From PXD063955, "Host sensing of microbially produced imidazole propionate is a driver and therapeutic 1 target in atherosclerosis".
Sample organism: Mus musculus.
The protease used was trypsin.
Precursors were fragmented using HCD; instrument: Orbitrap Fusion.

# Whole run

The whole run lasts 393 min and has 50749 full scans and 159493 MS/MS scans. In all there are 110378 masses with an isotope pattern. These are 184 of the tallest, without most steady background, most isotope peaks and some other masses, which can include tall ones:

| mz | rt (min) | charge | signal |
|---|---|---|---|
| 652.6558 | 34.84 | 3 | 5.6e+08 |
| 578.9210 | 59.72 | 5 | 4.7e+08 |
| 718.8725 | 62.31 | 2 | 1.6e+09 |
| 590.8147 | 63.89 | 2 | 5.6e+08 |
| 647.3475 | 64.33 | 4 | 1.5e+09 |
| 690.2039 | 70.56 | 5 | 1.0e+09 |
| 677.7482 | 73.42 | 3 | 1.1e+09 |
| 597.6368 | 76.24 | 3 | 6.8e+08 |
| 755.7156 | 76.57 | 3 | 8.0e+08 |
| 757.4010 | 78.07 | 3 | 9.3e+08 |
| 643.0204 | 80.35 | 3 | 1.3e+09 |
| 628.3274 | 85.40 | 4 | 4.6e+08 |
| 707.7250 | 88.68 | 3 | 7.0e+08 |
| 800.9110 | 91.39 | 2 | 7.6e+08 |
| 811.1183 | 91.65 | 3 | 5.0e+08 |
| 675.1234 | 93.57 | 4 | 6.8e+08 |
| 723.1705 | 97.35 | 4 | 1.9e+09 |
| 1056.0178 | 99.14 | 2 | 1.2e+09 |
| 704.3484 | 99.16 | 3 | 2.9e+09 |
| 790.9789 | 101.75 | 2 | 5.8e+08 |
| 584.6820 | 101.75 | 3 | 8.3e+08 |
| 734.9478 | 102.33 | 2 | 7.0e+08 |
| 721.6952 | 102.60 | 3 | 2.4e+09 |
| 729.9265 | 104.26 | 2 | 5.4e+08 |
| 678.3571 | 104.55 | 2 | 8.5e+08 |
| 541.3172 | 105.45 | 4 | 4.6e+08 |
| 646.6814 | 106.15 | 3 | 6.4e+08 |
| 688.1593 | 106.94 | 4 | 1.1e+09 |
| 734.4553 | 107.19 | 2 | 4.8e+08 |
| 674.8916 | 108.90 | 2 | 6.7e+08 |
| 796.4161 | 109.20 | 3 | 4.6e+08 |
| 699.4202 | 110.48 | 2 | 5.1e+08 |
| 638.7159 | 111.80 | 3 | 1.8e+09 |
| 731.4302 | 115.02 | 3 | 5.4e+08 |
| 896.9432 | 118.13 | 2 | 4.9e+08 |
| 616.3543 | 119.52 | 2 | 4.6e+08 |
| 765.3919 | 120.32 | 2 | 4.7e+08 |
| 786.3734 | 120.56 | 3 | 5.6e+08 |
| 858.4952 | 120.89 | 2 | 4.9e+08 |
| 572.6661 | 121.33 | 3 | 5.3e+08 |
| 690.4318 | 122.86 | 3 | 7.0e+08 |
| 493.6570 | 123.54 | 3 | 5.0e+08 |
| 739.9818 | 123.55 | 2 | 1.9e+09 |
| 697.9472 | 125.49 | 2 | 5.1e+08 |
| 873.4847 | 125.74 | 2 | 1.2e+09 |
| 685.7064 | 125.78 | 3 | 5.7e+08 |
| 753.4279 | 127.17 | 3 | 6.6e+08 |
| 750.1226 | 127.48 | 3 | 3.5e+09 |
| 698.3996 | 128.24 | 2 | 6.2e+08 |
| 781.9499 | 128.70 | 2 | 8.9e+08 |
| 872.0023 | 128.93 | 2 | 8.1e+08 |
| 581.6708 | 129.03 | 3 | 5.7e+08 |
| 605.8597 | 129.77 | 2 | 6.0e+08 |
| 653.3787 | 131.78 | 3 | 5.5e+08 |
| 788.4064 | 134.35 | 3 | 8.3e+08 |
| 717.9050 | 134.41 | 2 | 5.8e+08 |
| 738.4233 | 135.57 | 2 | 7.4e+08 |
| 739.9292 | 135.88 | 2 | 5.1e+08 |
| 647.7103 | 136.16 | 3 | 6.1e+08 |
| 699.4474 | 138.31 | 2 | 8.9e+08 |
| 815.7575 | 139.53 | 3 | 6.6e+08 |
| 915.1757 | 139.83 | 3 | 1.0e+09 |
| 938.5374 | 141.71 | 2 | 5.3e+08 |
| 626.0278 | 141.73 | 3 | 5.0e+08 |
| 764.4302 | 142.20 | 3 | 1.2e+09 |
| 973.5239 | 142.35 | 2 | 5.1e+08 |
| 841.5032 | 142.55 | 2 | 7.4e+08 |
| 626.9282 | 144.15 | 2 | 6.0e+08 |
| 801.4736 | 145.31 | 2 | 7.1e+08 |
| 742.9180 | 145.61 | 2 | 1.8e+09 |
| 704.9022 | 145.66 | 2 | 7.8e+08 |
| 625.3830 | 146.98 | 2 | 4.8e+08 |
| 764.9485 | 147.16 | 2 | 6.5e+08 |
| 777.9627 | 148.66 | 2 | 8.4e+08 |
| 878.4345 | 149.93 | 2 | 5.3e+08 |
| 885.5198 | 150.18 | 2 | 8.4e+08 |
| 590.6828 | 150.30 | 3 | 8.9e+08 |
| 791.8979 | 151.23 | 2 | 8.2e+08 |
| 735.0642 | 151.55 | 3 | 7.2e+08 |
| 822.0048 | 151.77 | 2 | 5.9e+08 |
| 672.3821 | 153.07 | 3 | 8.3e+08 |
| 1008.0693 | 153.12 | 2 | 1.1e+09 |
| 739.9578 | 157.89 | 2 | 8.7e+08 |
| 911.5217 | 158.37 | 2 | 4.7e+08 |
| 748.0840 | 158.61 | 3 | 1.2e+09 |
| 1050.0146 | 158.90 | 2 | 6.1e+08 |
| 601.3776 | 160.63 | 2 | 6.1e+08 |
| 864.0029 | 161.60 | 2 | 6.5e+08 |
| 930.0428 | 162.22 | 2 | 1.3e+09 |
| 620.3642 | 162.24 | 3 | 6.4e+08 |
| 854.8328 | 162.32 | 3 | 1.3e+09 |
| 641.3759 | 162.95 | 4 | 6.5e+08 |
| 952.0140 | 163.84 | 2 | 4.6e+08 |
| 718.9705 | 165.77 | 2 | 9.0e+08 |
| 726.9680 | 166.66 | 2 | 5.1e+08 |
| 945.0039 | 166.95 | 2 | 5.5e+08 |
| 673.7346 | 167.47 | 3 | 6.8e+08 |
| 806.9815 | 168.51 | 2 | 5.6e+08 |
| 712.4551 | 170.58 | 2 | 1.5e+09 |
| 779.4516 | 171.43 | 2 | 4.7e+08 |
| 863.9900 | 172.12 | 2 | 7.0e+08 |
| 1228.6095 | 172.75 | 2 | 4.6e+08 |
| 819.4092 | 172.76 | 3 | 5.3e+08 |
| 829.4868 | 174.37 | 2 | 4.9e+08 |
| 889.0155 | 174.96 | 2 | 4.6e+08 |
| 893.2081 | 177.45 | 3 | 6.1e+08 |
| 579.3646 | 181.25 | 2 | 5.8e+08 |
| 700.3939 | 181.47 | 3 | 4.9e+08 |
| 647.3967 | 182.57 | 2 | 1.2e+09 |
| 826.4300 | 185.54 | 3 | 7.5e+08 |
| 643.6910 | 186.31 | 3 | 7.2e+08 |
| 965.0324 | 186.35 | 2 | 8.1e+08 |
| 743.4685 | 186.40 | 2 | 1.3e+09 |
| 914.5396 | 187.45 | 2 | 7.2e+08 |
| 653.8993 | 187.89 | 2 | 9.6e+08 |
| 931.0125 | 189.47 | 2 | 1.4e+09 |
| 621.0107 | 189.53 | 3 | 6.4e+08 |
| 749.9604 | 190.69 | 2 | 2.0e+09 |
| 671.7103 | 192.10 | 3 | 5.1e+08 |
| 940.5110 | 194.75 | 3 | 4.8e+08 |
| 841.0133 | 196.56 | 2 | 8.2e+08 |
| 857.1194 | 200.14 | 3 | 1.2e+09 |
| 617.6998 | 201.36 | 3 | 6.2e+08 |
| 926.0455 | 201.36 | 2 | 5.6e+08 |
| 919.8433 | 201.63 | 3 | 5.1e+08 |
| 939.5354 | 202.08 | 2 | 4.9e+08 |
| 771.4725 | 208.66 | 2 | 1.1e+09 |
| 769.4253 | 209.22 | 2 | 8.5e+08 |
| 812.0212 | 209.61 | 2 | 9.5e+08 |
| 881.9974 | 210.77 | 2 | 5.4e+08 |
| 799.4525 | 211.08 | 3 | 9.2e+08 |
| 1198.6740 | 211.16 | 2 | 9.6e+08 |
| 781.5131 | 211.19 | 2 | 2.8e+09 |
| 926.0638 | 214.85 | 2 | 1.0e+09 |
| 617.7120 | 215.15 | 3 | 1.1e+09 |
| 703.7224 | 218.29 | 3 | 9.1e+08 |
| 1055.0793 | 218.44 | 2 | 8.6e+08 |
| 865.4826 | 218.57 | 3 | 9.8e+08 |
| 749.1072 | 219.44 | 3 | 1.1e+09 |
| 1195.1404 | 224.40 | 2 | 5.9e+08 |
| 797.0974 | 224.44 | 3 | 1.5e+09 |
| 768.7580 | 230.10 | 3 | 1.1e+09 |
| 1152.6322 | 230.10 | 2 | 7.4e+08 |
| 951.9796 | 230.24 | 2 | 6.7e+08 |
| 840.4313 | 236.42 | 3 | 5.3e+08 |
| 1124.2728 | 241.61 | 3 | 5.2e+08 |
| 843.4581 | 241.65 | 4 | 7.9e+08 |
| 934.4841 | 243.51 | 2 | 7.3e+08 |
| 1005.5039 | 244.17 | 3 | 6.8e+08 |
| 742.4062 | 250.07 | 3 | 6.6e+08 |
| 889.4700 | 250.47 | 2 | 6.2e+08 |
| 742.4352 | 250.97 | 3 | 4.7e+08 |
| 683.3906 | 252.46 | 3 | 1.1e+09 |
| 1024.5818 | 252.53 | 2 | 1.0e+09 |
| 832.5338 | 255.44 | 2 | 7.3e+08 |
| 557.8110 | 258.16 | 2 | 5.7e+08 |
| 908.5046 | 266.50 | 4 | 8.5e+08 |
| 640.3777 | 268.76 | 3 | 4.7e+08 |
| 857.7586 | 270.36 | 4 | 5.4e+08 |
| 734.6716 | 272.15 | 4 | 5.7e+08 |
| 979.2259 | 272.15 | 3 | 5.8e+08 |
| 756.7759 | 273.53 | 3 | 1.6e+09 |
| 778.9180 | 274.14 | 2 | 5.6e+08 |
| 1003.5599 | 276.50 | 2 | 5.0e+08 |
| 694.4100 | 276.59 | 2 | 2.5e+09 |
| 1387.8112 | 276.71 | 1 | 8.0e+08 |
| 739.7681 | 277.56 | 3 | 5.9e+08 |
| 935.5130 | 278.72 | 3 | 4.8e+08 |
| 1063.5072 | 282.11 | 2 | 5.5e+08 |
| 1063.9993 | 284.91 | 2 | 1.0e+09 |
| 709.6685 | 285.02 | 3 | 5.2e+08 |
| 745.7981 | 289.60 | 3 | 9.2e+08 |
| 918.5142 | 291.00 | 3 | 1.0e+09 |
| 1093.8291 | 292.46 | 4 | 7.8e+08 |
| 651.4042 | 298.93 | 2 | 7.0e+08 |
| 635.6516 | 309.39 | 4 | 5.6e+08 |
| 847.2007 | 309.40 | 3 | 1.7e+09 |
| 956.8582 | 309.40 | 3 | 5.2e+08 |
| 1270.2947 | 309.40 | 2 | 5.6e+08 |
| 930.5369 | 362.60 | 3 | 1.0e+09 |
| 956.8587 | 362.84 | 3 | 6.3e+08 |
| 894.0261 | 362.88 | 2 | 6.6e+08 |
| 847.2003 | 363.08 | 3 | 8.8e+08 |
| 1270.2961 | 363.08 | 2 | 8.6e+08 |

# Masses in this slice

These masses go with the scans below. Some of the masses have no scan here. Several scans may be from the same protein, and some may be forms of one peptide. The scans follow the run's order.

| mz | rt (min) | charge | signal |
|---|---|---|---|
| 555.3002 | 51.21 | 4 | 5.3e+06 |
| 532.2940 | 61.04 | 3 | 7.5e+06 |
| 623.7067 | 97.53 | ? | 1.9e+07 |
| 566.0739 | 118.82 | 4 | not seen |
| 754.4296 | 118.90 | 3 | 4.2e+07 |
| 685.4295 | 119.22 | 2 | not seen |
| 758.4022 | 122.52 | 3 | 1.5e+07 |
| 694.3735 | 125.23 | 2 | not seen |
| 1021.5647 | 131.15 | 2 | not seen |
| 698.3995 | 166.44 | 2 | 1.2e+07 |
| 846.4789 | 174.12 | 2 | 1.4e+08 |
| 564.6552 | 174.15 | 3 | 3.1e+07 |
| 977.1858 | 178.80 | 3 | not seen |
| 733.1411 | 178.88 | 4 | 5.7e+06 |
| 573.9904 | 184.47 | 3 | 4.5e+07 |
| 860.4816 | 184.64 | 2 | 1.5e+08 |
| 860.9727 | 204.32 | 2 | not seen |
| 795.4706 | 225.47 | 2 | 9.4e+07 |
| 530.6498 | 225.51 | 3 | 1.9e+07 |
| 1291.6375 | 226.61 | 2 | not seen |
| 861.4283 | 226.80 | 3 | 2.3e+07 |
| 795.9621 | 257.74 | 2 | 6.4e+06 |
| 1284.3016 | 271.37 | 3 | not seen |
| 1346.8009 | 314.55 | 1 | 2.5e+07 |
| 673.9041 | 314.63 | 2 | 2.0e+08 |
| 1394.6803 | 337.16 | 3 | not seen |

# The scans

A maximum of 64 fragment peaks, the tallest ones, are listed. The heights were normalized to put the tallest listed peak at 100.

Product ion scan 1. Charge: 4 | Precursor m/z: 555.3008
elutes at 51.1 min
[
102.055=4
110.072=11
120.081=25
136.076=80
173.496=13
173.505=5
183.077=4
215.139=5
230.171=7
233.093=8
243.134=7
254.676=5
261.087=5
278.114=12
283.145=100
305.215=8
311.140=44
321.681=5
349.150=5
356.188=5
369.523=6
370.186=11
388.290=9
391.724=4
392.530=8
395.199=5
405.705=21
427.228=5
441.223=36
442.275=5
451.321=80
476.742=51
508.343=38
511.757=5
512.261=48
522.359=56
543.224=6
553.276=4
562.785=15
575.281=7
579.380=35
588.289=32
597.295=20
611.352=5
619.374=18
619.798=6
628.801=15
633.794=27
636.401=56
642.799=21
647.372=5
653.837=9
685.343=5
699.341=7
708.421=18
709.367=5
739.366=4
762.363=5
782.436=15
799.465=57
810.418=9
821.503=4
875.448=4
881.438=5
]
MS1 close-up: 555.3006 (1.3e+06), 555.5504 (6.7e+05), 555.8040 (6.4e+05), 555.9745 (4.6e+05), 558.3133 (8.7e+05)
Assignments: imm. E at 102.055, imm. H at 110.072, y2 2+ at 254.676, intact tag at 305.215, b3 2+ at 370.186, b4 2+ at 405.705, b5 2+ at 441.223, b1 at 442.275, y1 at 451.321, b6 2+ at 476.742, y2 at 508.343, b7 2+ at 512.261, b8 2+ at 562.785, y3 at 579.380, b9-H2O 2+ at 633.794, b9 2+ at 642.799, b10 2+ at 699.341, y4 at 708.421, b3 at 739.366, y5 at 821.503, b5 at 881.438
Shortlist: {"(tmtpro)-HC(cam)HAAAATC(cam)ILEAGK(tmtpro)": "firm, 99%"}
Protein: COMM domain-containing protein 3 (Commd3, Q63829)

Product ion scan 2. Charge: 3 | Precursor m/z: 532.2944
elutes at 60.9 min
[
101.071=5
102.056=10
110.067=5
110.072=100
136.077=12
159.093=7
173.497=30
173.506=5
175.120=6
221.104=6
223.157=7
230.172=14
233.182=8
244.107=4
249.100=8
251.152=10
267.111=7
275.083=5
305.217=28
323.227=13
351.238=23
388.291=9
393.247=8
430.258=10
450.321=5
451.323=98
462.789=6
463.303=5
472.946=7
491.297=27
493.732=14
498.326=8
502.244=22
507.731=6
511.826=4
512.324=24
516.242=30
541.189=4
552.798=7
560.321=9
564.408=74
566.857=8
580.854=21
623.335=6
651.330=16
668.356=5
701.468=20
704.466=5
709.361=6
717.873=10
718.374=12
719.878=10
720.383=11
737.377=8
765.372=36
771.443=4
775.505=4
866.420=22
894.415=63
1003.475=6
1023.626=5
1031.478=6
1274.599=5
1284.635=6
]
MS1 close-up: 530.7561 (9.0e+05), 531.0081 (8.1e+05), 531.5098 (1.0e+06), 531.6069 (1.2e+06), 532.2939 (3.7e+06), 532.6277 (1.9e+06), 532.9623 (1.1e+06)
Assignments: imm. E at 102.056, imm. H at 110.072, imm. W at 159.093, internal HL-CO at 223.157, internal EH-H2O at 249.100, internal HL at 251.152, internal EH at 267.111, internal C(cam)N at 275.083, intact tag at 305.217, y3 2+ at 351.238, y1 at 451.323, a1 at 463.303, b1 at 491.297, b5-NH3 2+ at 507.731, b5 2+ at 516.242, internal C(cam)NEH at 541.189, y6 2+ at 552.798, y2 at 564.408, a2 at 623.335, b2 at 651.330, y3 at 701.468, a3 at 737.377, b3 at 765.372, a4 at 866.420, b4 at 894.415, a5 at 1003.475, b5 at 1031.478
Shortlist: {"(tmtpro)-WC(cam)NEHLK(tmtpro)": "firm, 99%"}
Protein: Filamin-A (Flna, Q8BTM8) (or a close relative)

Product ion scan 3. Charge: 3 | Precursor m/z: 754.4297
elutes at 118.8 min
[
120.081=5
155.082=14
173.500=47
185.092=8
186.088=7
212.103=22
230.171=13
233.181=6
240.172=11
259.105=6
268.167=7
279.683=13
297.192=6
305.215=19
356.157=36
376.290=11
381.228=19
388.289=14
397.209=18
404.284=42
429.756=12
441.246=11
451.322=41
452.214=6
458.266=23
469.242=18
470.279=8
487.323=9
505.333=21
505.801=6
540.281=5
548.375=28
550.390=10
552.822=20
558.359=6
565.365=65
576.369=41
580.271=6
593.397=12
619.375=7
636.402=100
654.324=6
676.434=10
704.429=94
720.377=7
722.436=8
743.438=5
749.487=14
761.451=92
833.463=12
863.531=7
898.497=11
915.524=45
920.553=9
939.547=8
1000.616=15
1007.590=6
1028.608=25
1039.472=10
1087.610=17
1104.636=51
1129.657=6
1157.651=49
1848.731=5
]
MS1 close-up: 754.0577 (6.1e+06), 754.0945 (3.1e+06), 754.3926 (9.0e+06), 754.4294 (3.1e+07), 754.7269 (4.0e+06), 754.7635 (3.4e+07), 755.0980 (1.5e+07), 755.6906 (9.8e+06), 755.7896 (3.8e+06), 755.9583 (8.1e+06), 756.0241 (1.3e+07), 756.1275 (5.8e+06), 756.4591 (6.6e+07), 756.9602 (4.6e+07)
Assignments: internal GP at 155.082, internal PS at 185.092, internal QG at 186.088, internal GPG at 212.103, internal SGN at 259.105, internal PGL at 268.167, intact tag at 305.215, internal PSGN at 356.157, a1 at 376.290, internal PGLE at 397.209, b1 at 404.284, y1 at 451.322, internal PSGNI at 469.242, b2-H2O at 487.323, b2 at 505.333, internal PSGNIA at 540.281, a3 at 548.375, y8 2+ at 552.822, b3-H2O at 558.359, y2 at 565.365, b3 at 576.369, y3-NH3 at 619.375, y3 at 636.402, a4 at 676.434, b4 at 704.429, b5-H2O at 743.438, y4 at 749.487, b5 at 761.451, y5 at 863.531, b7-NH3 at 898.497, b7 at 915.524, y6 at 920.553, a8 at 1000.616, y7 at 1007.590, b8 at 1028.608, y8-NH3 at 1087.610, y8 at 1104.636, a9 at 1129.657, b9 at 1157.651
Shortlist: {"(tmtpro)-VTAQGPGLEPSGNIANK(tmtpro)": "firm, 99%"}
Protein: Filamin-A (Flna, Q8BTM8)

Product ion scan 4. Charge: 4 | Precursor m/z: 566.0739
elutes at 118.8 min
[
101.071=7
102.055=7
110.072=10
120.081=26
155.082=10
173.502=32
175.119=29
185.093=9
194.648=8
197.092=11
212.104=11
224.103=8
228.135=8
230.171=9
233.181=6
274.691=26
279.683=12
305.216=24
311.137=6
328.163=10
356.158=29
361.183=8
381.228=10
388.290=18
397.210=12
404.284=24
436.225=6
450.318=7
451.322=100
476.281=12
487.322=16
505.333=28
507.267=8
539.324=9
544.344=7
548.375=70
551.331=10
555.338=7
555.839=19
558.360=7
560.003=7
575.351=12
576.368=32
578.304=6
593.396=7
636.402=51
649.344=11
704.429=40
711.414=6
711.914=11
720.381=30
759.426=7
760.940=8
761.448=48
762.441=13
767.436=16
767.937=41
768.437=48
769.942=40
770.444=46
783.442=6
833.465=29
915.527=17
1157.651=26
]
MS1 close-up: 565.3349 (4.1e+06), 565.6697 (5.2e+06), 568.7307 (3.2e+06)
Same neutral mass as scan 3, at another charge and at about the same time. Recurring here: scan 3's b2, b3, b4, b5, b7, b9, y1 and y3.
Assignments: imm. Q at 101.071, imm. E at 102.055, internal GPG at 212.104, intact tag at 305.216, internal PSGN at 356.158, internal PGLE at 397.210, b1 at 404.284, y1 at 451.322, b2-H2O at 487.322, b2 at 505.333, a3 at 548.375, b3-H2O at 558.360, b3 at 576.368, y3 at 636.402, b4 at 704.429, b5 at 761.448, b7 at 915.527, b9 at 1157.651
Shortlist: {"(tmtpro)-VTAQGPGLEPSGNIANK(tmtpro)": "firm, 99%"}
Protein: Filamin-A (Flna, Q8BTM8)

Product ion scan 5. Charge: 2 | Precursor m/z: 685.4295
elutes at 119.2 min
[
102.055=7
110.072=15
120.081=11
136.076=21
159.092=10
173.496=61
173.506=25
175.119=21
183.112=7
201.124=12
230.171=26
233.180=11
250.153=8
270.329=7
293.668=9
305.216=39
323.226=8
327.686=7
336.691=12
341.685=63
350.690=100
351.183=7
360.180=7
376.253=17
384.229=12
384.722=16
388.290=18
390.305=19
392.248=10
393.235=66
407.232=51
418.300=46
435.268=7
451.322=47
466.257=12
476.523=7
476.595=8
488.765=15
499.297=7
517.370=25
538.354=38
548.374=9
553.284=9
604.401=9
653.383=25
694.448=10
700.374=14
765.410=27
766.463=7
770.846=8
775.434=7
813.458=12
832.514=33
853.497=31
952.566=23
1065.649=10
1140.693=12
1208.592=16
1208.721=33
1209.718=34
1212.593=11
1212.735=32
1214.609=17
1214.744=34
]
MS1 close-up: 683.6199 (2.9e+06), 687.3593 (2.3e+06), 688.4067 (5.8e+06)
Assignments: intact tag at 305.216, a1 at 390.305, b1 at 418.300, y1 at 451.322, b2 at 517.370, y2 at 538.354, b3 at 604.401, y3 at 653.383, y4 at 766.463, b5 at 832.514, y5 at 853.497, y6 at 952.566
Shortlist: {"(tmtpro)-LVSIDSK(tmtpro)": "firm, 99%"}
Protein: Filamin-A (Flna, Q8BTM8) (or a close relative)

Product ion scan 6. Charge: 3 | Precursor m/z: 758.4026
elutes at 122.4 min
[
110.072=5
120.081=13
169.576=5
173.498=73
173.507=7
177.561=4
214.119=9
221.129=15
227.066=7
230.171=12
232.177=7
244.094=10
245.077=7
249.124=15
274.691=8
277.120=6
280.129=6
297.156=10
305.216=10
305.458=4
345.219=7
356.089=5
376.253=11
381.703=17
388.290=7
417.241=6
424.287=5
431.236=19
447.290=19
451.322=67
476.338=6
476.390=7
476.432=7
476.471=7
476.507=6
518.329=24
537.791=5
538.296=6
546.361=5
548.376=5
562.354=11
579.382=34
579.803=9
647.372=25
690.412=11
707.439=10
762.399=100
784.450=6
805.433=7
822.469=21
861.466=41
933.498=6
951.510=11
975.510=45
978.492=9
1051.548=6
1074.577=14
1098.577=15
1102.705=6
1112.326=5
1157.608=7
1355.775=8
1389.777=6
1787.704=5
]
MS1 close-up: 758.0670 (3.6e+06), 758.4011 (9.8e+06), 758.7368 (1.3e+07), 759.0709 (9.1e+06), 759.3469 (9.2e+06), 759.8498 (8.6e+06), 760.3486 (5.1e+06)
Assignments: imm. F at 120.081, internal VN at 214.119, internal TF-CO at 221.129, internal ED-H2O at 227.066, internal DQ at 244.094, internal ED at 245.077, internal TF at 249.124, internal FE at 277.120, intact tag at 305.216, b1 at 376.253, b2 at 447.290, y1 at 451.322, b3 at 518.329, y2-NH3 at 562.354, y2 at 579.382, b4 at 647.372, y3-NH3 at 690.412, y3 at 707.439, b5 at 762.399, y4-NH3 at 805.433, y4 at 822.469, b6 at 861.466, y5-H2O at 933.498, y5 at 951.510, b7 at 975.510, b8 at 1074.577, y6 at 1098.577, b9-H2O at 1157.608
Shortlist: {"(tmtpro)-AAAEDVNVTFEDQQK(tmtpro)": "firm, 99%"}
Protein: Prefoldin subunit 4 (Pfdn4, Q3UWL8)

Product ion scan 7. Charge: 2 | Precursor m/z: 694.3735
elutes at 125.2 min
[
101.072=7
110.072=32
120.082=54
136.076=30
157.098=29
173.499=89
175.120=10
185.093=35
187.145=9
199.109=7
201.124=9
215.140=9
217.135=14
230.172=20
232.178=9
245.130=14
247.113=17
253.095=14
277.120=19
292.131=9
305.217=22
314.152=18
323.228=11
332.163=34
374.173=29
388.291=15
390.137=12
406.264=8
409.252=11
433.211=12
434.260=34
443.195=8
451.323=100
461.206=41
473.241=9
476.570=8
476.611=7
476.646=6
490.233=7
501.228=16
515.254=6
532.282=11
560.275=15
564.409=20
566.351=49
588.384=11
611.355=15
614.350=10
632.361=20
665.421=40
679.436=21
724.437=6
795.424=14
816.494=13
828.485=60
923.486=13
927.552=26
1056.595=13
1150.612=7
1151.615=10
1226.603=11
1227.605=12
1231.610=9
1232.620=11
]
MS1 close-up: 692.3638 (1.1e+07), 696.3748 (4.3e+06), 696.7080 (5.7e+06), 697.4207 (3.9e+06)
Assignments: imm. F at 120.082, imm. Y at 136.076, a2 at 157.098, b2 at 185.093, internal PF-CO at 217.135, internal PF at 245.130, internal FE at 277.120, intact tag at 305.217, b3-H2O at 314.152, b3 at 332.163, internal PFE at 374.173, a4 at 433.211, b4-H2O at 443.195, y1 at 451.323, b4 at 461.206, internal PFEV at 473.241, a5 at 532.282, b5 at 560.275, y2 at 566.351, y3 at 665.421, y4 at 828.485, y5 at 927.552, y6 at 1056.595
Shortlist: {"SPFEVYVDK(tmtpro)": "firm, 99%"}
Protein: Filamin-A (Flna, Q8BTM8)

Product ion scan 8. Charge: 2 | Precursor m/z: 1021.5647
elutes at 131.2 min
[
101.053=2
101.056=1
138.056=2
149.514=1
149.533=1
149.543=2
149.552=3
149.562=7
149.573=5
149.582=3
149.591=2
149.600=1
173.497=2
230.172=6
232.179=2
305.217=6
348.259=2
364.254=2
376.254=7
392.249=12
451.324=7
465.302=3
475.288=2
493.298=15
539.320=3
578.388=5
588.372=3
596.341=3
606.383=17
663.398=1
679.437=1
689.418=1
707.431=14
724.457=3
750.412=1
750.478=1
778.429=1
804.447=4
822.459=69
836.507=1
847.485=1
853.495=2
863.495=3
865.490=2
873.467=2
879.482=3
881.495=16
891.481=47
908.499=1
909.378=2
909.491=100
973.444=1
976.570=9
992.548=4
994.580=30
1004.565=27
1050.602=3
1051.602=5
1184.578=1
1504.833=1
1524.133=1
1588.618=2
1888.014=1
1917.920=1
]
Assignments: intact tag at 305.217, a1 at 348.259, b1 at 376.254, y1 at 451.324, b2 at 539.320, b3 at 596.341, b5 at 750.412, b6 at 863.495, b7 at 992.548, y7 at 1050.602
Shortlist: {"(tmtpro)-AYGPGIEPTGNMVK(tmtpro)": "good, 90%"}
Protein: Filamin-A (Flna, Q8BTM8)

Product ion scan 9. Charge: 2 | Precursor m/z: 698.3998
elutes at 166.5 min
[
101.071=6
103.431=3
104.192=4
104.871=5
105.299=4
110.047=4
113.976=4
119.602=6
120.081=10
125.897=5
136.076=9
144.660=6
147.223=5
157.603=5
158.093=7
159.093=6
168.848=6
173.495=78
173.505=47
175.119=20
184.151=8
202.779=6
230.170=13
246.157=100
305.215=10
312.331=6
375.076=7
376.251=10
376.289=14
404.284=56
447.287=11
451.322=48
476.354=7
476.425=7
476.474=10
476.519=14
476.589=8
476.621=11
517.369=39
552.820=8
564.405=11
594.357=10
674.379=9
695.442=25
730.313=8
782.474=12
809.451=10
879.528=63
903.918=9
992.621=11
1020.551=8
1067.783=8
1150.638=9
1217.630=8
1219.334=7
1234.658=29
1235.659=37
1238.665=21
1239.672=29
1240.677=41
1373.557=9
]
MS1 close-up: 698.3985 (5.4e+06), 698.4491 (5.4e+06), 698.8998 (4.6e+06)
Assignments: imm. Q at 101.071, imm. F at 120.081, y1-NH3 at 158.093, y1 at 175.119, y2 at 246.157, intact tag at 305.215, b1 at 376.251, b2 at 447.287, b3 at 594.357, y6 at 674.379, b5 at 809.451, y9 at 1020.551, b8 at 1150.638
Shortlist: {"(tmtpro)-AAFQSLLDAR": "firm, 99%"}
Protein: COMM domain-containing protein 3 (Commd3, Q63829)

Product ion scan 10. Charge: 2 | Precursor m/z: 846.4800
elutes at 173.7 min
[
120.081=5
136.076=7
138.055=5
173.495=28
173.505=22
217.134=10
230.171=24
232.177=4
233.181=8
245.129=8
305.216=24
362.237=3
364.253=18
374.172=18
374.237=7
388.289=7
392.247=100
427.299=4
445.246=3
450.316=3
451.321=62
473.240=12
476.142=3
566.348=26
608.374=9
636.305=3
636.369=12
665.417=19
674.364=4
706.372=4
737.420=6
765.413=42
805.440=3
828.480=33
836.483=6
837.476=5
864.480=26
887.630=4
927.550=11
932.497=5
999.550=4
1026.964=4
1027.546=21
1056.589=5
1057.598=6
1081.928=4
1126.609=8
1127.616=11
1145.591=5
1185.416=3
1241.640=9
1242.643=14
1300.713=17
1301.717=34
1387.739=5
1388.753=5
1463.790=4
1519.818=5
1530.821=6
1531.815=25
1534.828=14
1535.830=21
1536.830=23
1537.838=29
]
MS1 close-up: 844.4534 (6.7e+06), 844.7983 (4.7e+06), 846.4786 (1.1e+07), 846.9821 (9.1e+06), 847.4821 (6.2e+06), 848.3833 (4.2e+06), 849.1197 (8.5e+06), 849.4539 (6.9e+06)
Relative to scan 7, this peptide measures about 304.21 Da heavier. The peaks in common include scan 7's y1, y2, y3, y4, y5 and y6. Shifted by that mass: scan 7's b3 to 636.369, b4 to 765.413, b5 to 864.480.
Assignments: imm. F at 120.081, imm. Y at 136.076, internal PF-CO at 217.134, internal PF at 245.129, intact tag at 305.216, a1 at 364.253, internal PFE at 374.172, b1 at 392.247, y1 at 451.321, internal PFEV at 473.240, y2 at 566.348, a3 at 608.374, internal PFEVY at 636.305, b3 at 636.369, y3 at 665.417, a4 at 737.420, b4 at 765.413, y4 at 828.480, a5 at 836.483, precursor-H2O 2+ at 837.476, b5 at 864.480, y5 at 927.550, a6 at 999.550, b6 at 1027.546, y6 at 1056.589, y6 isotope at 1057.598, b7 at 1126.609, b7 isotope at 1127.616, b8 at 1241.640, y8 at 1300.713
Shortlist: {"(tmtpro)-SPFEVYVDK(tmtpro)": "firm, 99%"}
Protein: Filamin-A (Flna, Q8BTM8)

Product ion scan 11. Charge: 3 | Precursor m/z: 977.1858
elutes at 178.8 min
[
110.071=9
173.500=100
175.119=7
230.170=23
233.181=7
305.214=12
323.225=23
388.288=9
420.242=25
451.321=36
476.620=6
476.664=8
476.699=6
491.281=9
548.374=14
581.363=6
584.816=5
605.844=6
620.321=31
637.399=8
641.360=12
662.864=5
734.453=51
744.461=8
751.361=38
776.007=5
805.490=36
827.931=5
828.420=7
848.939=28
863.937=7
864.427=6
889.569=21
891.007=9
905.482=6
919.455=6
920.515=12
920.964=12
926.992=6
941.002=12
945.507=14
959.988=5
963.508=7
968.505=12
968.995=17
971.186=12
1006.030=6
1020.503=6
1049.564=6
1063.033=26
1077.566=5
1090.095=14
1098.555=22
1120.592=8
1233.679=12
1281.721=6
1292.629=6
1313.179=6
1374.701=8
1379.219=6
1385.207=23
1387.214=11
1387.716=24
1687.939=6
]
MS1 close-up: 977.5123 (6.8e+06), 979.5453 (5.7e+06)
Assignments: intact tag at 305.214, b1 at 420.242, y1 at 451.321, b2 at 491.281, b3 at 620.321, y2 at 637.399, y3 at 734.453, b4 at 751.361, y4 at 805.490, b10 2+ at 848.939, y10 2+ at 891.007, b11 2+ at 905.482, b6 at 919.455, y5 at 920.515, b12 2+ at 941.002, precursor-H2O 3+ at 971.186, b7 at 1020.503, y6 at 1049.564, b14 2+ at 1063.033, y14 2+ at 1090.095, b15 2+ at 1098.555, y7 at 1120.592, y8 at 1233.679
Shortlist: {"(tmtpro)-DAEMPATEK(tmtpro)DLAEDAPWK(tmtpro)": "firm, 99%"}
Protein: Filamin-A (Flna, Q8BTM8)

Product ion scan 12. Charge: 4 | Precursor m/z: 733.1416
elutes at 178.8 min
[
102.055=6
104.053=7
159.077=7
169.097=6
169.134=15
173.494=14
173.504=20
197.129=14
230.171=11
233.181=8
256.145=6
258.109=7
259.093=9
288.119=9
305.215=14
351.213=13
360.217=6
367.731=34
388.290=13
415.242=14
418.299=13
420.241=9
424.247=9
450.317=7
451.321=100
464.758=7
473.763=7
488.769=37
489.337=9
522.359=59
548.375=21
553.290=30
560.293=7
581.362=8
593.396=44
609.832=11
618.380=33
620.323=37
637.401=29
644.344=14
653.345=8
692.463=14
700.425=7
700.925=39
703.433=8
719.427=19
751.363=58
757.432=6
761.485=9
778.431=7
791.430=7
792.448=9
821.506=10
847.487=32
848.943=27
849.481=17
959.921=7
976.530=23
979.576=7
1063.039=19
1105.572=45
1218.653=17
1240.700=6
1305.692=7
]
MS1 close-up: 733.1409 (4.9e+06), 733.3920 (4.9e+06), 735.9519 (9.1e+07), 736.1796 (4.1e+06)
Same neutral mass as scan 11, in a different charge state and at about the same time. Shared peaks include that scan's b1, b3, b4, b10 2+, b14 2+, y1 and y2.
Assignments: imm. E at 102.055, imm. M at 104.053, intact tag at 305.215, y3 2+ at 367.731, b1 at 420.241, y1 at 451.321, b3 at 620.323, y2 at 637.401, b4 at 751.363, internal TEK(tmtpro)D at 778.431, b9 2+ at 791.430, b10 2+ at 848.943, b14 2+ at 1063.039
Shortlist: {"(tmtpro)-DAEMPATEK(tmtpro)DLAEDAPWK(tmtpro)": "firm, 99%"}
Protein: Filamin-A (Flna, Q8BTM8)
Probably mixed in: (tmtpro)-LAETQEEISAEVAAK(tmtpro) (3+), giving b2 at 489.337, y2 at 522.359, y3 at 593.396, b3 at 618.380, y4 at 692.463, b4 at 719.427, y5 at 821.506, b5 at 847.487, b6 at 976.530, y7 at 979.576, b7 at 1105.572, b8 at 1218.653, b9 at 1305.692

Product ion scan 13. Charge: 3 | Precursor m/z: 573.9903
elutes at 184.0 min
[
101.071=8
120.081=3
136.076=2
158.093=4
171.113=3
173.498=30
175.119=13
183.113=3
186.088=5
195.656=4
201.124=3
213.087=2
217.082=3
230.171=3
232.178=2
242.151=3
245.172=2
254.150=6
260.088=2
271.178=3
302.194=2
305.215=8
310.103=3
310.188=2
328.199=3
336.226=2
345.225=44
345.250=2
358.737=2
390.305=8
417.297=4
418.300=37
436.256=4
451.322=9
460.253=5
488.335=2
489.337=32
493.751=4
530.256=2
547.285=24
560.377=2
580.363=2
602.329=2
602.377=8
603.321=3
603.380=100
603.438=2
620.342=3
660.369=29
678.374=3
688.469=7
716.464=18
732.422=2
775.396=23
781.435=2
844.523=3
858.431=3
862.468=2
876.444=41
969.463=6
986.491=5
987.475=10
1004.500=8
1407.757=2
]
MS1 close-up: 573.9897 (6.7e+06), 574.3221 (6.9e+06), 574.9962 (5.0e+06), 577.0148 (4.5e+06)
Assignments: imm. Q at 101.071, y1-NH3 at 158.093, internal GL at 171.113, y1 at 175.119, internal LS-H2O at 183.113, internal AN at 186.088, internal LS at 201.124, internal TD at 217.082, internal LQ at 242.151, internal SDG at 260.088, y2-NH3 at 271.178, intact tag at 305.215, y3-NH3 at 328.199, y3 at 345.225, a1 at 390.305, b1 at 418.300, y4 at 460.253, b2 at 489.337, y9-H2O 2+ at 493.751, y5-NH3 at 530.256, y5 at 547.285, b3 at 603.380, y6 at 660.369, a4 at 688.469, b4 at 716.464, y7 at 775.396, b5 at 844.523, y8-H2O at 858.431, y8 at 876.444, y9-H2O at 986.491, y9-NH3 at 987.475, y9 at 1004.500
Shortlist: {"(tmtpro)-IANLQTDLSDGLR": "firm, 99%"}
Protein: Filamin-A (Flna, Q8BTM8)

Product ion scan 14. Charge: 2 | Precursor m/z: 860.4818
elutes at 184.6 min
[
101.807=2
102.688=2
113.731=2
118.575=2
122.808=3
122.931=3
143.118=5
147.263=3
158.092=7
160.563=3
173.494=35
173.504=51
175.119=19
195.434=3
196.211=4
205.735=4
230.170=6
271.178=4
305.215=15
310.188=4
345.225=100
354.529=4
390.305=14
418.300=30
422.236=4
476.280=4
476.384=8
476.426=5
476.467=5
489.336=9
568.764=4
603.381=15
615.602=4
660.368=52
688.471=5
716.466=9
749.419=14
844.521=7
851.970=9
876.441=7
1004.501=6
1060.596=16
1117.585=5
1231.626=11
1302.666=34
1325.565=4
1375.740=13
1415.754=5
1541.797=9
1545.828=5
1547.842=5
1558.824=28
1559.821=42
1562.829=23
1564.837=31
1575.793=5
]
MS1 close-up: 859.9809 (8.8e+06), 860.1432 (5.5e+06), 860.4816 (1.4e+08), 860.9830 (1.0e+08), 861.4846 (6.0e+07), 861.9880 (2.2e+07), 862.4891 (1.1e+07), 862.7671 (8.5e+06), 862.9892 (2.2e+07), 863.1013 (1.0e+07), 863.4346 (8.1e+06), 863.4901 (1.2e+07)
The same neutral mass as scan 13, at another charge. The peaks in common include scan 13's b3, b4, b5, y1, y3, y6, y8 and y9.
Assignments: y1-NH3 at 158.092, y1 at 175.119, y2-NH3 at 271.178, intact tag at 305.215, y3 at 345.225, a1 at 390.305, b1 at 418.300, b2 at 489.336, b3 at 603.381, y6 at 660.368, a4 at 688.471, b4 at 716.466, b5 at 844.521, precursor-NH3 2+ at 851.970, y8 at 876.441, y9 at 1004.501, b7 at 1060.596, y10 at 1117.585, y11 at 1231.626, y12 at 1302.666, b10 at 1375.740
Shortlist: {"(tmtpro)-IANLQTDLSDGLR": "firm, 99%"}
Protein: Filamin-A (Flna, Q8BTM8)

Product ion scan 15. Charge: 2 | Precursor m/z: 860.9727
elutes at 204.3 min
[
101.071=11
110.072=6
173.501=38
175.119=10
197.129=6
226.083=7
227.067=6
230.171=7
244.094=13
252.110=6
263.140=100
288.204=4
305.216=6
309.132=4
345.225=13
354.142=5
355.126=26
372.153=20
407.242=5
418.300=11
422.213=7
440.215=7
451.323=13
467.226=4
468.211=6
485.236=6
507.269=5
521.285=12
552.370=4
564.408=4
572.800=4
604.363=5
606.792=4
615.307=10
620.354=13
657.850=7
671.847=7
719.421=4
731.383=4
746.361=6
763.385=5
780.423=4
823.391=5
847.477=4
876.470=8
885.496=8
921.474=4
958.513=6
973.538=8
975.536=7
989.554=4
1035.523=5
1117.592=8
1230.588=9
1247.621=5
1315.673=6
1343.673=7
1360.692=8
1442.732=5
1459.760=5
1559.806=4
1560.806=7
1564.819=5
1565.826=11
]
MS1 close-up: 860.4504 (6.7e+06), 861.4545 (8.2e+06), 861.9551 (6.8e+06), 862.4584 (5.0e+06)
Relative to scan 13, the neutral mass is about 0.98 Da heavier. Recurring here: that scan's b1, y1 and y3. Shifted by that mass: scan 13's b3 to 604.363.
Assignments: imm. Q at 101.071, y1 at 175.119, y2 at 288.204, intact tag at 305.216, y3 at 345.225, b1 at 418.300, b3 at 604.363, y10 at 1117.592
Shortlist: {"(tmtpro)-IAN(deam)LQTDLSDGLR": "tentative, 55%"}
Protein: Filamin-A (Flna, Q8BTM8), if the peptide is right

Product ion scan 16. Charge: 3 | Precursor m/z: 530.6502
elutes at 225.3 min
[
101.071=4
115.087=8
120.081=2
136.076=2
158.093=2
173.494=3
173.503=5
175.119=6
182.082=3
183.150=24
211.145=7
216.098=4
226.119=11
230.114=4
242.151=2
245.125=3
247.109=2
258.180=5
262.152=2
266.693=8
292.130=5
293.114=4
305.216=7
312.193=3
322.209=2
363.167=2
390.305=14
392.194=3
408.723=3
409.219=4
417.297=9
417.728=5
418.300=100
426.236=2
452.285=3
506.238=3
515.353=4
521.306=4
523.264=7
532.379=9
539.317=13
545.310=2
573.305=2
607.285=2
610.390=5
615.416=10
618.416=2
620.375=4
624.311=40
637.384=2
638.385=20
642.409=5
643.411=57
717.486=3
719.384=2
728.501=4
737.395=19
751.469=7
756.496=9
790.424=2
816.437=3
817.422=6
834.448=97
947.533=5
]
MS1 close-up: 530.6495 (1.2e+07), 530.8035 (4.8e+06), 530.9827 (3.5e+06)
Assignments: imm. Q at 101.071, imm. F at 120.081, y1-NH3 at 158.093, y1 at 175.119, internal LP-CO at 183.150, internal LP at 211.145, internal TN at 216.098, internal PQ at 226.119, internal QL at 242.151, y2-NH3 at 245.125, y2 at 262.152, intact tag at 305.216, internal PIT at 312.193, internal TNF at 363.167, a1 at 390.305, y3-NH3 at 392.194, y7-H2O 2+ at 408.723, y3 at 409.219, y7 2+ at 417.728, b1 at 418.300, internal PITN at 426.236, internal QLPI at 452.285, y4-NH3 at 506.238, b2 at 515.353, y4 at 523.264, internal PITNF at 573.305, y5-NH3 at 607.285, a3 at 615.416, y5 at 624.311, b3 at 643.411, y6-H2O at 719.384, a4 at 728.501, y6 at 737.395, b4 at 756.496, y7-H2O at 816.437, y7-NH3 at 817.422, y7 at 834.448, y8 at 947.533
Shortlist: {"(tmtpro)-LPQLPITNFSR": "firm, 99%"}
Protein: Filamin-A (Flna, Q8BTM8)

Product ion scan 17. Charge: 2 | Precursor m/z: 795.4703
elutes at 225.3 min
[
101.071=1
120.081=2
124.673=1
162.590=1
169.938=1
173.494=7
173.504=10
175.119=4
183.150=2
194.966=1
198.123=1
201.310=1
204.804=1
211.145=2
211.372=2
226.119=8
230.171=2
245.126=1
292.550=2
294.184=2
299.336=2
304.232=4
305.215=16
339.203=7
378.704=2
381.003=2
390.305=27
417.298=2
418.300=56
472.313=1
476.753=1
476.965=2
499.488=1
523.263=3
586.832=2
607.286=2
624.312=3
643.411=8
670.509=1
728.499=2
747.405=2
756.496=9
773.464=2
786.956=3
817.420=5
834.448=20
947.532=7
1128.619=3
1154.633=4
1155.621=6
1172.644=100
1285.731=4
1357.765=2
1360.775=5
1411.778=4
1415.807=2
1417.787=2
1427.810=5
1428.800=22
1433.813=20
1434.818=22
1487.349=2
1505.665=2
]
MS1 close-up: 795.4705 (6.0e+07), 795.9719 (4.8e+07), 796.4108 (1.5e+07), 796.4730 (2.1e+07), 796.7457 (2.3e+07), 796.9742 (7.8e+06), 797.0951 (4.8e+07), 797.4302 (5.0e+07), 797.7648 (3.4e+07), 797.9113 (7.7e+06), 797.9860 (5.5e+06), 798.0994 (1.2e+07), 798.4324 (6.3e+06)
Same neutral mass as scan 16, in a different charge state and at about the same time. The peaks in common include scan 16's b1, b3, b4, y1, y4, y5, y7 and y8.
Assignments: imm. Q at 101.071, imm. F at 120.081, y1 at 175.119, internal LP-CO at 183.150, internal PQ-CO at 198.123, internal LP at 211.145, internal PQ at 226.119, y2-NH3 at 245.126, intact tag at 305.215, internal PQL at 339.203, a1 at 390.305, b1 at 418.300, y4 at 523.263, y10 2+ at 586.832, y5-NH3 at 607.286, y5 at 624.312, b3 at 643.411, a4 at 728.499, b4 at 756.496, precursor-NH3 2+ at 786.956, y7-NH3 at 817.420, y7 at 834.448, y8 at 947.532, y10-H2O at 1154.633, y10-NH3 at 1155.621, y10 at 1172.644
Shortlist: {"(tmtpro)-LPQLPITNFSR": "firm, 99%"}
Protein: Filamin-A (Flna, Q8BTM8)

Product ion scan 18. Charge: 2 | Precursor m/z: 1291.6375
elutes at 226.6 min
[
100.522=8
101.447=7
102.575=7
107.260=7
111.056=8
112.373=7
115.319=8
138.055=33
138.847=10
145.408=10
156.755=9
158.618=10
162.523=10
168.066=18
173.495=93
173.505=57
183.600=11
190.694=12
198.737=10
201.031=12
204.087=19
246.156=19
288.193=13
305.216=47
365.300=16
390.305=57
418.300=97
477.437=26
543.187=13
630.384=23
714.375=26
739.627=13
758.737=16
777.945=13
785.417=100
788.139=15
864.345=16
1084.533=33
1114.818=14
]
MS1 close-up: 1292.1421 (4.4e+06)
Assignments: y2 at 246.156, intact tag at 305.216, a1 at 390.305, b1 at 418.300, b3 at 630.384, y6 at 714.375, y7 at 785.417, y10 at 1084.533
Shortlist: {"(tmtpro)-LPDGSSFTNQFPSDAPLEEAR": "good, 90%"}
Protein: UBX domain-containing protein 4 (Ubxn4, Q8VCH8)

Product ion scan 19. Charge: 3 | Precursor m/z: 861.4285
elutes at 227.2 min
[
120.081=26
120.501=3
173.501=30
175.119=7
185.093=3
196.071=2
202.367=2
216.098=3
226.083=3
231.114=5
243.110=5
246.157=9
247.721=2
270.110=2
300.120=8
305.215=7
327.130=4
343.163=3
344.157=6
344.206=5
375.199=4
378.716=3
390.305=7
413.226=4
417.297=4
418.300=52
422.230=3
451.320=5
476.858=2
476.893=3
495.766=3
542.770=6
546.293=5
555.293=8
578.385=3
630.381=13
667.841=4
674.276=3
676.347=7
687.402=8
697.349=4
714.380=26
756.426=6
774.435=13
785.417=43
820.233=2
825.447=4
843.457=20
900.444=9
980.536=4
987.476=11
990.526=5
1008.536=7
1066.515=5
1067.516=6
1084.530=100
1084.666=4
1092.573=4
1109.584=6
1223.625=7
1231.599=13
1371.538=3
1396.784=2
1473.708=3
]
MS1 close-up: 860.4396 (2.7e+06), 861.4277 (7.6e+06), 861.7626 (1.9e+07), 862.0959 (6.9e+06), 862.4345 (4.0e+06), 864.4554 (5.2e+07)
The same neutral mass as scan 18, in a different charge state. The peaks in common include that scan's b1, b3, y2, y6, y7 and y10.
Assignments: imm. F at 120.081, y1 at 175.119, internal PS at 185.093, internal TN at 216.098, internal NQ at 243.110, y2 at 246.157, internal PDG at 270.110, internal PSD at 300.120, intact tag at 305.215, internal TNQ at 344.157, y3 at 375.199, a1 at 390.305, b1 at 418.300, y10 2+ at 542.770, b3 at 630.381, b4 at 687.402, y6-NH3 at 697.349, y6 at 714.380, b5-H2O at 756.426, b5 at 774.435, y7 at 785.417, b6-H2O at 843.457, y8 at 900.444, a7 at 980.536, y9 at 987.476, b7-H2O at 990.526, b7 at 1008.536, y10-H2O at 1066.515, y10-H2O isotope at 1067.516, y10 at 1084.530, b8 at 1109.584, b9 at 1223.625, y11 at 1231.599, y13 at 1473.708
Shortlist: {"(tmtpro)-LPDGSSFTNQFPSDAPLEEAR": "firm, 99%"}
Protein: UBX domain-containing protein 4 (Ubxn4, Q8VCH8)

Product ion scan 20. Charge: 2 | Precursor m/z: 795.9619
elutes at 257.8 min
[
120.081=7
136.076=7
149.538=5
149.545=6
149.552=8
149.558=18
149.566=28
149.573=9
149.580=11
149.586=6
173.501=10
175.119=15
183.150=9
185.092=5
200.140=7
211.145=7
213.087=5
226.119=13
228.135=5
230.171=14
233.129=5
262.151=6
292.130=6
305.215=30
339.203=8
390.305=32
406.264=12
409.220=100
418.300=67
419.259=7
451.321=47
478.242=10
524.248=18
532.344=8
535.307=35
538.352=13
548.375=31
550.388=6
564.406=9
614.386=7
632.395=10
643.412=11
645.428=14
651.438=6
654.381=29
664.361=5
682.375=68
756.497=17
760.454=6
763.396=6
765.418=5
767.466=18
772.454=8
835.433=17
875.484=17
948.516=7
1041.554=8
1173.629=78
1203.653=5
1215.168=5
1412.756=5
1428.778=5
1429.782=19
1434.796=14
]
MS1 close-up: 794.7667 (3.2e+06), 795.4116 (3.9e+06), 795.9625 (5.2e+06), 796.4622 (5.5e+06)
Compared with scan 16, the neutral mass is about 0.98 Da heavier. The peaks in common include scan 16's b1, b3, b4, y1, y2 and y3. Moved by the same mass: scan 16's y4 to 524.248, y7 to 835.433, y8 to 948.516.
Assignments: imm. F at 120.081, y1 at 175.119, y2 at 262.151, intact tag at 305.215, internal PQL at 339.203, a1 at 390.305, y3 at 409.220, b1 at 418.300, y4 at 524.248, b3 at 643.412, b4 at 756.497, y7 at 835.433, y8 at 948.516, y10 at 1173.629
Shortlist: {"(tmtpro)-LPQLPITN(deam)FSR": "firm, 99%"}
Protein: Filamin-A (Flna, Q8BTM8)

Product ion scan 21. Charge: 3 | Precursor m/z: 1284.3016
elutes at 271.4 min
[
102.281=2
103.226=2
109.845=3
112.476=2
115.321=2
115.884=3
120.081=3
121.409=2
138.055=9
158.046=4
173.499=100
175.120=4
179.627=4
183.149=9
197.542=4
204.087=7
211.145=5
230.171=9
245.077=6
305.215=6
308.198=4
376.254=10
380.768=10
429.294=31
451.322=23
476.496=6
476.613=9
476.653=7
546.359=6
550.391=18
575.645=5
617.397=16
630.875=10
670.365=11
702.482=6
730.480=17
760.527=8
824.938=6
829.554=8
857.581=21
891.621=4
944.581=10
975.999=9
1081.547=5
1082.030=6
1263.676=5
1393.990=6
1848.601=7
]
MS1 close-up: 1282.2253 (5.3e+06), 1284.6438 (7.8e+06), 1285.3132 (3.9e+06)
Assignments: y1 at 175.120, intact tag at 305.215, b1 at 376.254, b3 at 546.359, b4 at 617.397, y9 2+ at 630.875, y6 at 670.365, a5 at 702.482, b5 at 730.480, y12 2+ at 824.938, b6 at 829.554, b7 at 944.581, y16 2+ at 1081.547
Shortlist: {"(tmtpro)-ALGALVDSC(cam)APGLC(cam)PDWDSWDASK(tmtpro)PVNNAR": "good, 90%"}
Protein: Filamin-A (Flna, Q8BTM8)

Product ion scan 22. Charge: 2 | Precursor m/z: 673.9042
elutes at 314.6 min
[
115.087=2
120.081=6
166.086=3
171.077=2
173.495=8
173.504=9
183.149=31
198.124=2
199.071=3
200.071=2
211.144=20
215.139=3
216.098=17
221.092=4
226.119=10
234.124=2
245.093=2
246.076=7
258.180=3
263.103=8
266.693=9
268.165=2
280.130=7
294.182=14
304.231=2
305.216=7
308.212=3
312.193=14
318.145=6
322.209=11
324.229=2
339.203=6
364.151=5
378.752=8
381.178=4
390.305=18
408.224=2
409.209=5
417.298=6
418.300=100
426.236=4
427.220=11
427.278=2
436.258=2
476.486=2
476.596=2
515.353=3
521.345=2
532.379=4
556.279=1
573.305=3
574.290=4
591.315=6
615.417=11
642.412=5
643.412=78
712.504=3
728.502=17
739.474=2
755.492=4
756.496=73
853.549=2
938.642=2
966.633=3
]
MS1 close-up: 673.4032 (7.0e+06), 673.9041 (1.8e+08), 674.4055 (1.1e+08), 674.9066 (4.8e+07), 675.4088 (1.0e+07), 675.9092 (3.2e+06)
Compared with scan 17, this peptide measures about 243.13 Da lighter. Shared peaks include scan 17's b1, b3 and b4. Shifted by that mass: scan 17's y4 to 280.130 (y2 here), y5 to 381.178 (y3 here), y7 to 591.315 (y5 here).
Assignments: imm. F at 120.081, y1 at 166.086, internal LP-CO at 183.149, internal PQ-CO at 198.124, internal LP at 211.144, internal IT at 215.139, internal TN at 216.098, internal PQ at 226.119, y2-NH3 at 263.103, y2 at 280.130, internal PIT-H2O at 294.182, intact tag at 305.216, internal PIT at 312.193, internal LPI at 324.229, internal PQL at 339.203, y3-NH3 at 364.151, y3 at 381.178, a1 at 390.305, b1 at 418.300, internal PITN at 426.236, internal PQLP at 436.258, b2 at 515.353, y5-H2O at 573.305, y5-NH3 at 574.290, y5 at 591.315, a3 at 615.417, b3 at 643.412, a4 at 728.502, b4-NH3 at 739.474, b4 at 756.496, b5 at 853.549, a6 at 938.642, b6 at 966.633
Shortlist: {"(tmtpro)-LPQLPITNF": "firm, 99%"}
Protein: Filamin-A (Flna, Q8BTM8)

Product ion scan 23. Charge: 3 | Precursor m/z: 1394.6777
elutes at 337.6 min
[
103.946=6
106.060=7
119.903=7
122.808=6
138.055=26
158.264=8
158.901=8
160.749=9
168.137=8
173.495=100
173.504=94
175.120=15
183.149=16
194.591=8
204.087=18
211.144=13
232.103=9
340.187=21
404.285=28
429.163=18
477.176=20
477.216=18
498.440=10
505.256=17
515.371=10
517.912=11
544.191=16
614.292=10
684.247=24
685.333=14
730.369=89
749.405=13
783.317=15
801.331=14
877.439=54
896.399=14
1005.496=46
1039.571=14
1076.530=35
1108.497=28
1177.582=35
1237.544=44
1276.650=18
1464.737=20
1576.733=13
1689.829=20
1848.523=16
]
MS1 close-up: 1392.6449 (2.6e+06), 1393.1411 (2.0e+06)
Assignments: no ion series assigned
Shortlist: unassigned

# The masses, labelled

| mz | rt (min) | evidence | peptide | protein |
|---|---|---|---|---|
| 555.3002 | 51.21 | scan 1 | (tmtpro)-HC(cam)HAAAATC(cam)ILEAGK(tmtpro) | Commd3 |
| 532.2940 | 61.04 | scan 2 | (tmtpro)-WC(cam)NEHLK(tmtpro) | Flna (or a close relative) |
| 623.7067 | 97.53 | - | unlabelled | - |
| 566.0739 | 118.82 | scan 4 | (tmtpro)-VTAQGPGLEPSGNIANK(tmtpro) | Flna |
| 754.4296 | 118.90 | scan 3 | (tmtpro)-VTAQGPGLEPSGNIANK(tmtpro) | Flna |
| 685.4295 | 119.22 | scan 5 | (tmtpro)-LVSIDSK(tmtpro) | Flna (or a close relative) |
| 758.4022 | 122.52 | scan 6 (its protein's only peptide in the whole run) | (tmtpro)-AAAEDVNVTFEDQQK(tmtpro) | Pfdn4 (rests on one peptide) |
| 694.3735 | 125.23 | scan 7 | SPFEVYVDK(tmtpro) | Flna |
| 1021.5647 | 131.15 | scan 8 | (tmtpro)-AYGPGIEPTGNMVK(tmtpro) | Flna |
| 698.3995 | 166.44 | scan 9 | (tmtpro)-AAFQSLLDAR | Commd3 |
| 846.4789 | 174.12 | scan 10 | (tmtpro)-SPFEVYVDK(tmtpro) | Flna |
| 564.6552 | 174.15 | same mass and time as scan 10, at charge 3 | (tmtpro)-SPFEVYVDK(tmtpro) | Flna |
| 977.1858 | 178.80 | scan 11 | (tmtpro)-DAEMPATEK(tmtpro)DLAEDAPWK(tmtpro) | Flna |
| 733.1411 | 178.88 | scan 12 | (tmtpro)-DAEMPATEK(tmtpro)DLAEDAPWK(tmtpro) | Flna |
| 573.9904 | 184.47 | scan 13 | (tmtpro)-IANLQTDLSDGLR | Flna |
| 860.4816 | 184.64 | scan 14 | (tmtpro)-IANLQTDLSDGLR | Flna |
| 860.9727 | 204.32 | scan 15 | (tmtpro)-IAN(deam)LQTDLSDGLR (uncertain) | Flna, if the peptide is right |
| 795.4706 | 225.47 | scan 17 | (tmtpro)-LPQLPITNFSR | Flna |
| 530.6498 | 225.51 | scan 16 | (tmtpro)-LPQLPITNFSR | Flna |
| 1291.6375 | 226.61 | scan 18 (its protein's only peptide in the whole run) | (tmtpro)-LPDGSSFTNQFPSDAPLEEAR | Ubxn4 (rests on one peptide) |
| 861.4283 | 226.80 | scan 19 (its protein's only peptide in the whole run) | (tmtpro)-LPDGSSFTNQFPSDAPLEEAR | Ubxn4 (rests on one peptide) |
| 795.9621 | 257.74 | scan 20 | (tmtpro)-LPQLPITN(deam)FSR | Flna |
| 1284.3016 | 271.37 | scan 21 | (tmtpro)-ALGALVDSC(cam)APGLC(cam)PDWDSWDASK(tmtpro)PVNNAR | Flna |
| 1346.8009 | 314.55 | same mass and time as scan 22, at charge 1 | (tmtpro)-LPQLPITNF | Flna |
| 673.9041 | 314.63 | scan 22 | (tmtpro)-LPQLPITNF | Flna |
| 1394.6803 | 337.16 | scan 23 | unlabelled | - |

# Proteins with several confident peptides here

- Scans 1 and 9: 2 peptides of COMM domain-containing protein 3 (Commd3, Q63829). These scans cover residues 31-40 and 61-75 of its 195 residues.
- Scans 2, 3, 4, 5, 7, 8, 10, 11, 12, 13, 14, 16, 17, 20, 21 and 22: 10 peptides of Filamin-A (Flna, Q8BTM8). These scans cover residues 25-42, 52-58, 64-76, 121-127, 180-190, 197-226, 286-299, 368-376 and 384-400 of its 2647 residues. 2 of the peptides could also come from a close relative. Scan 15 may belong here too.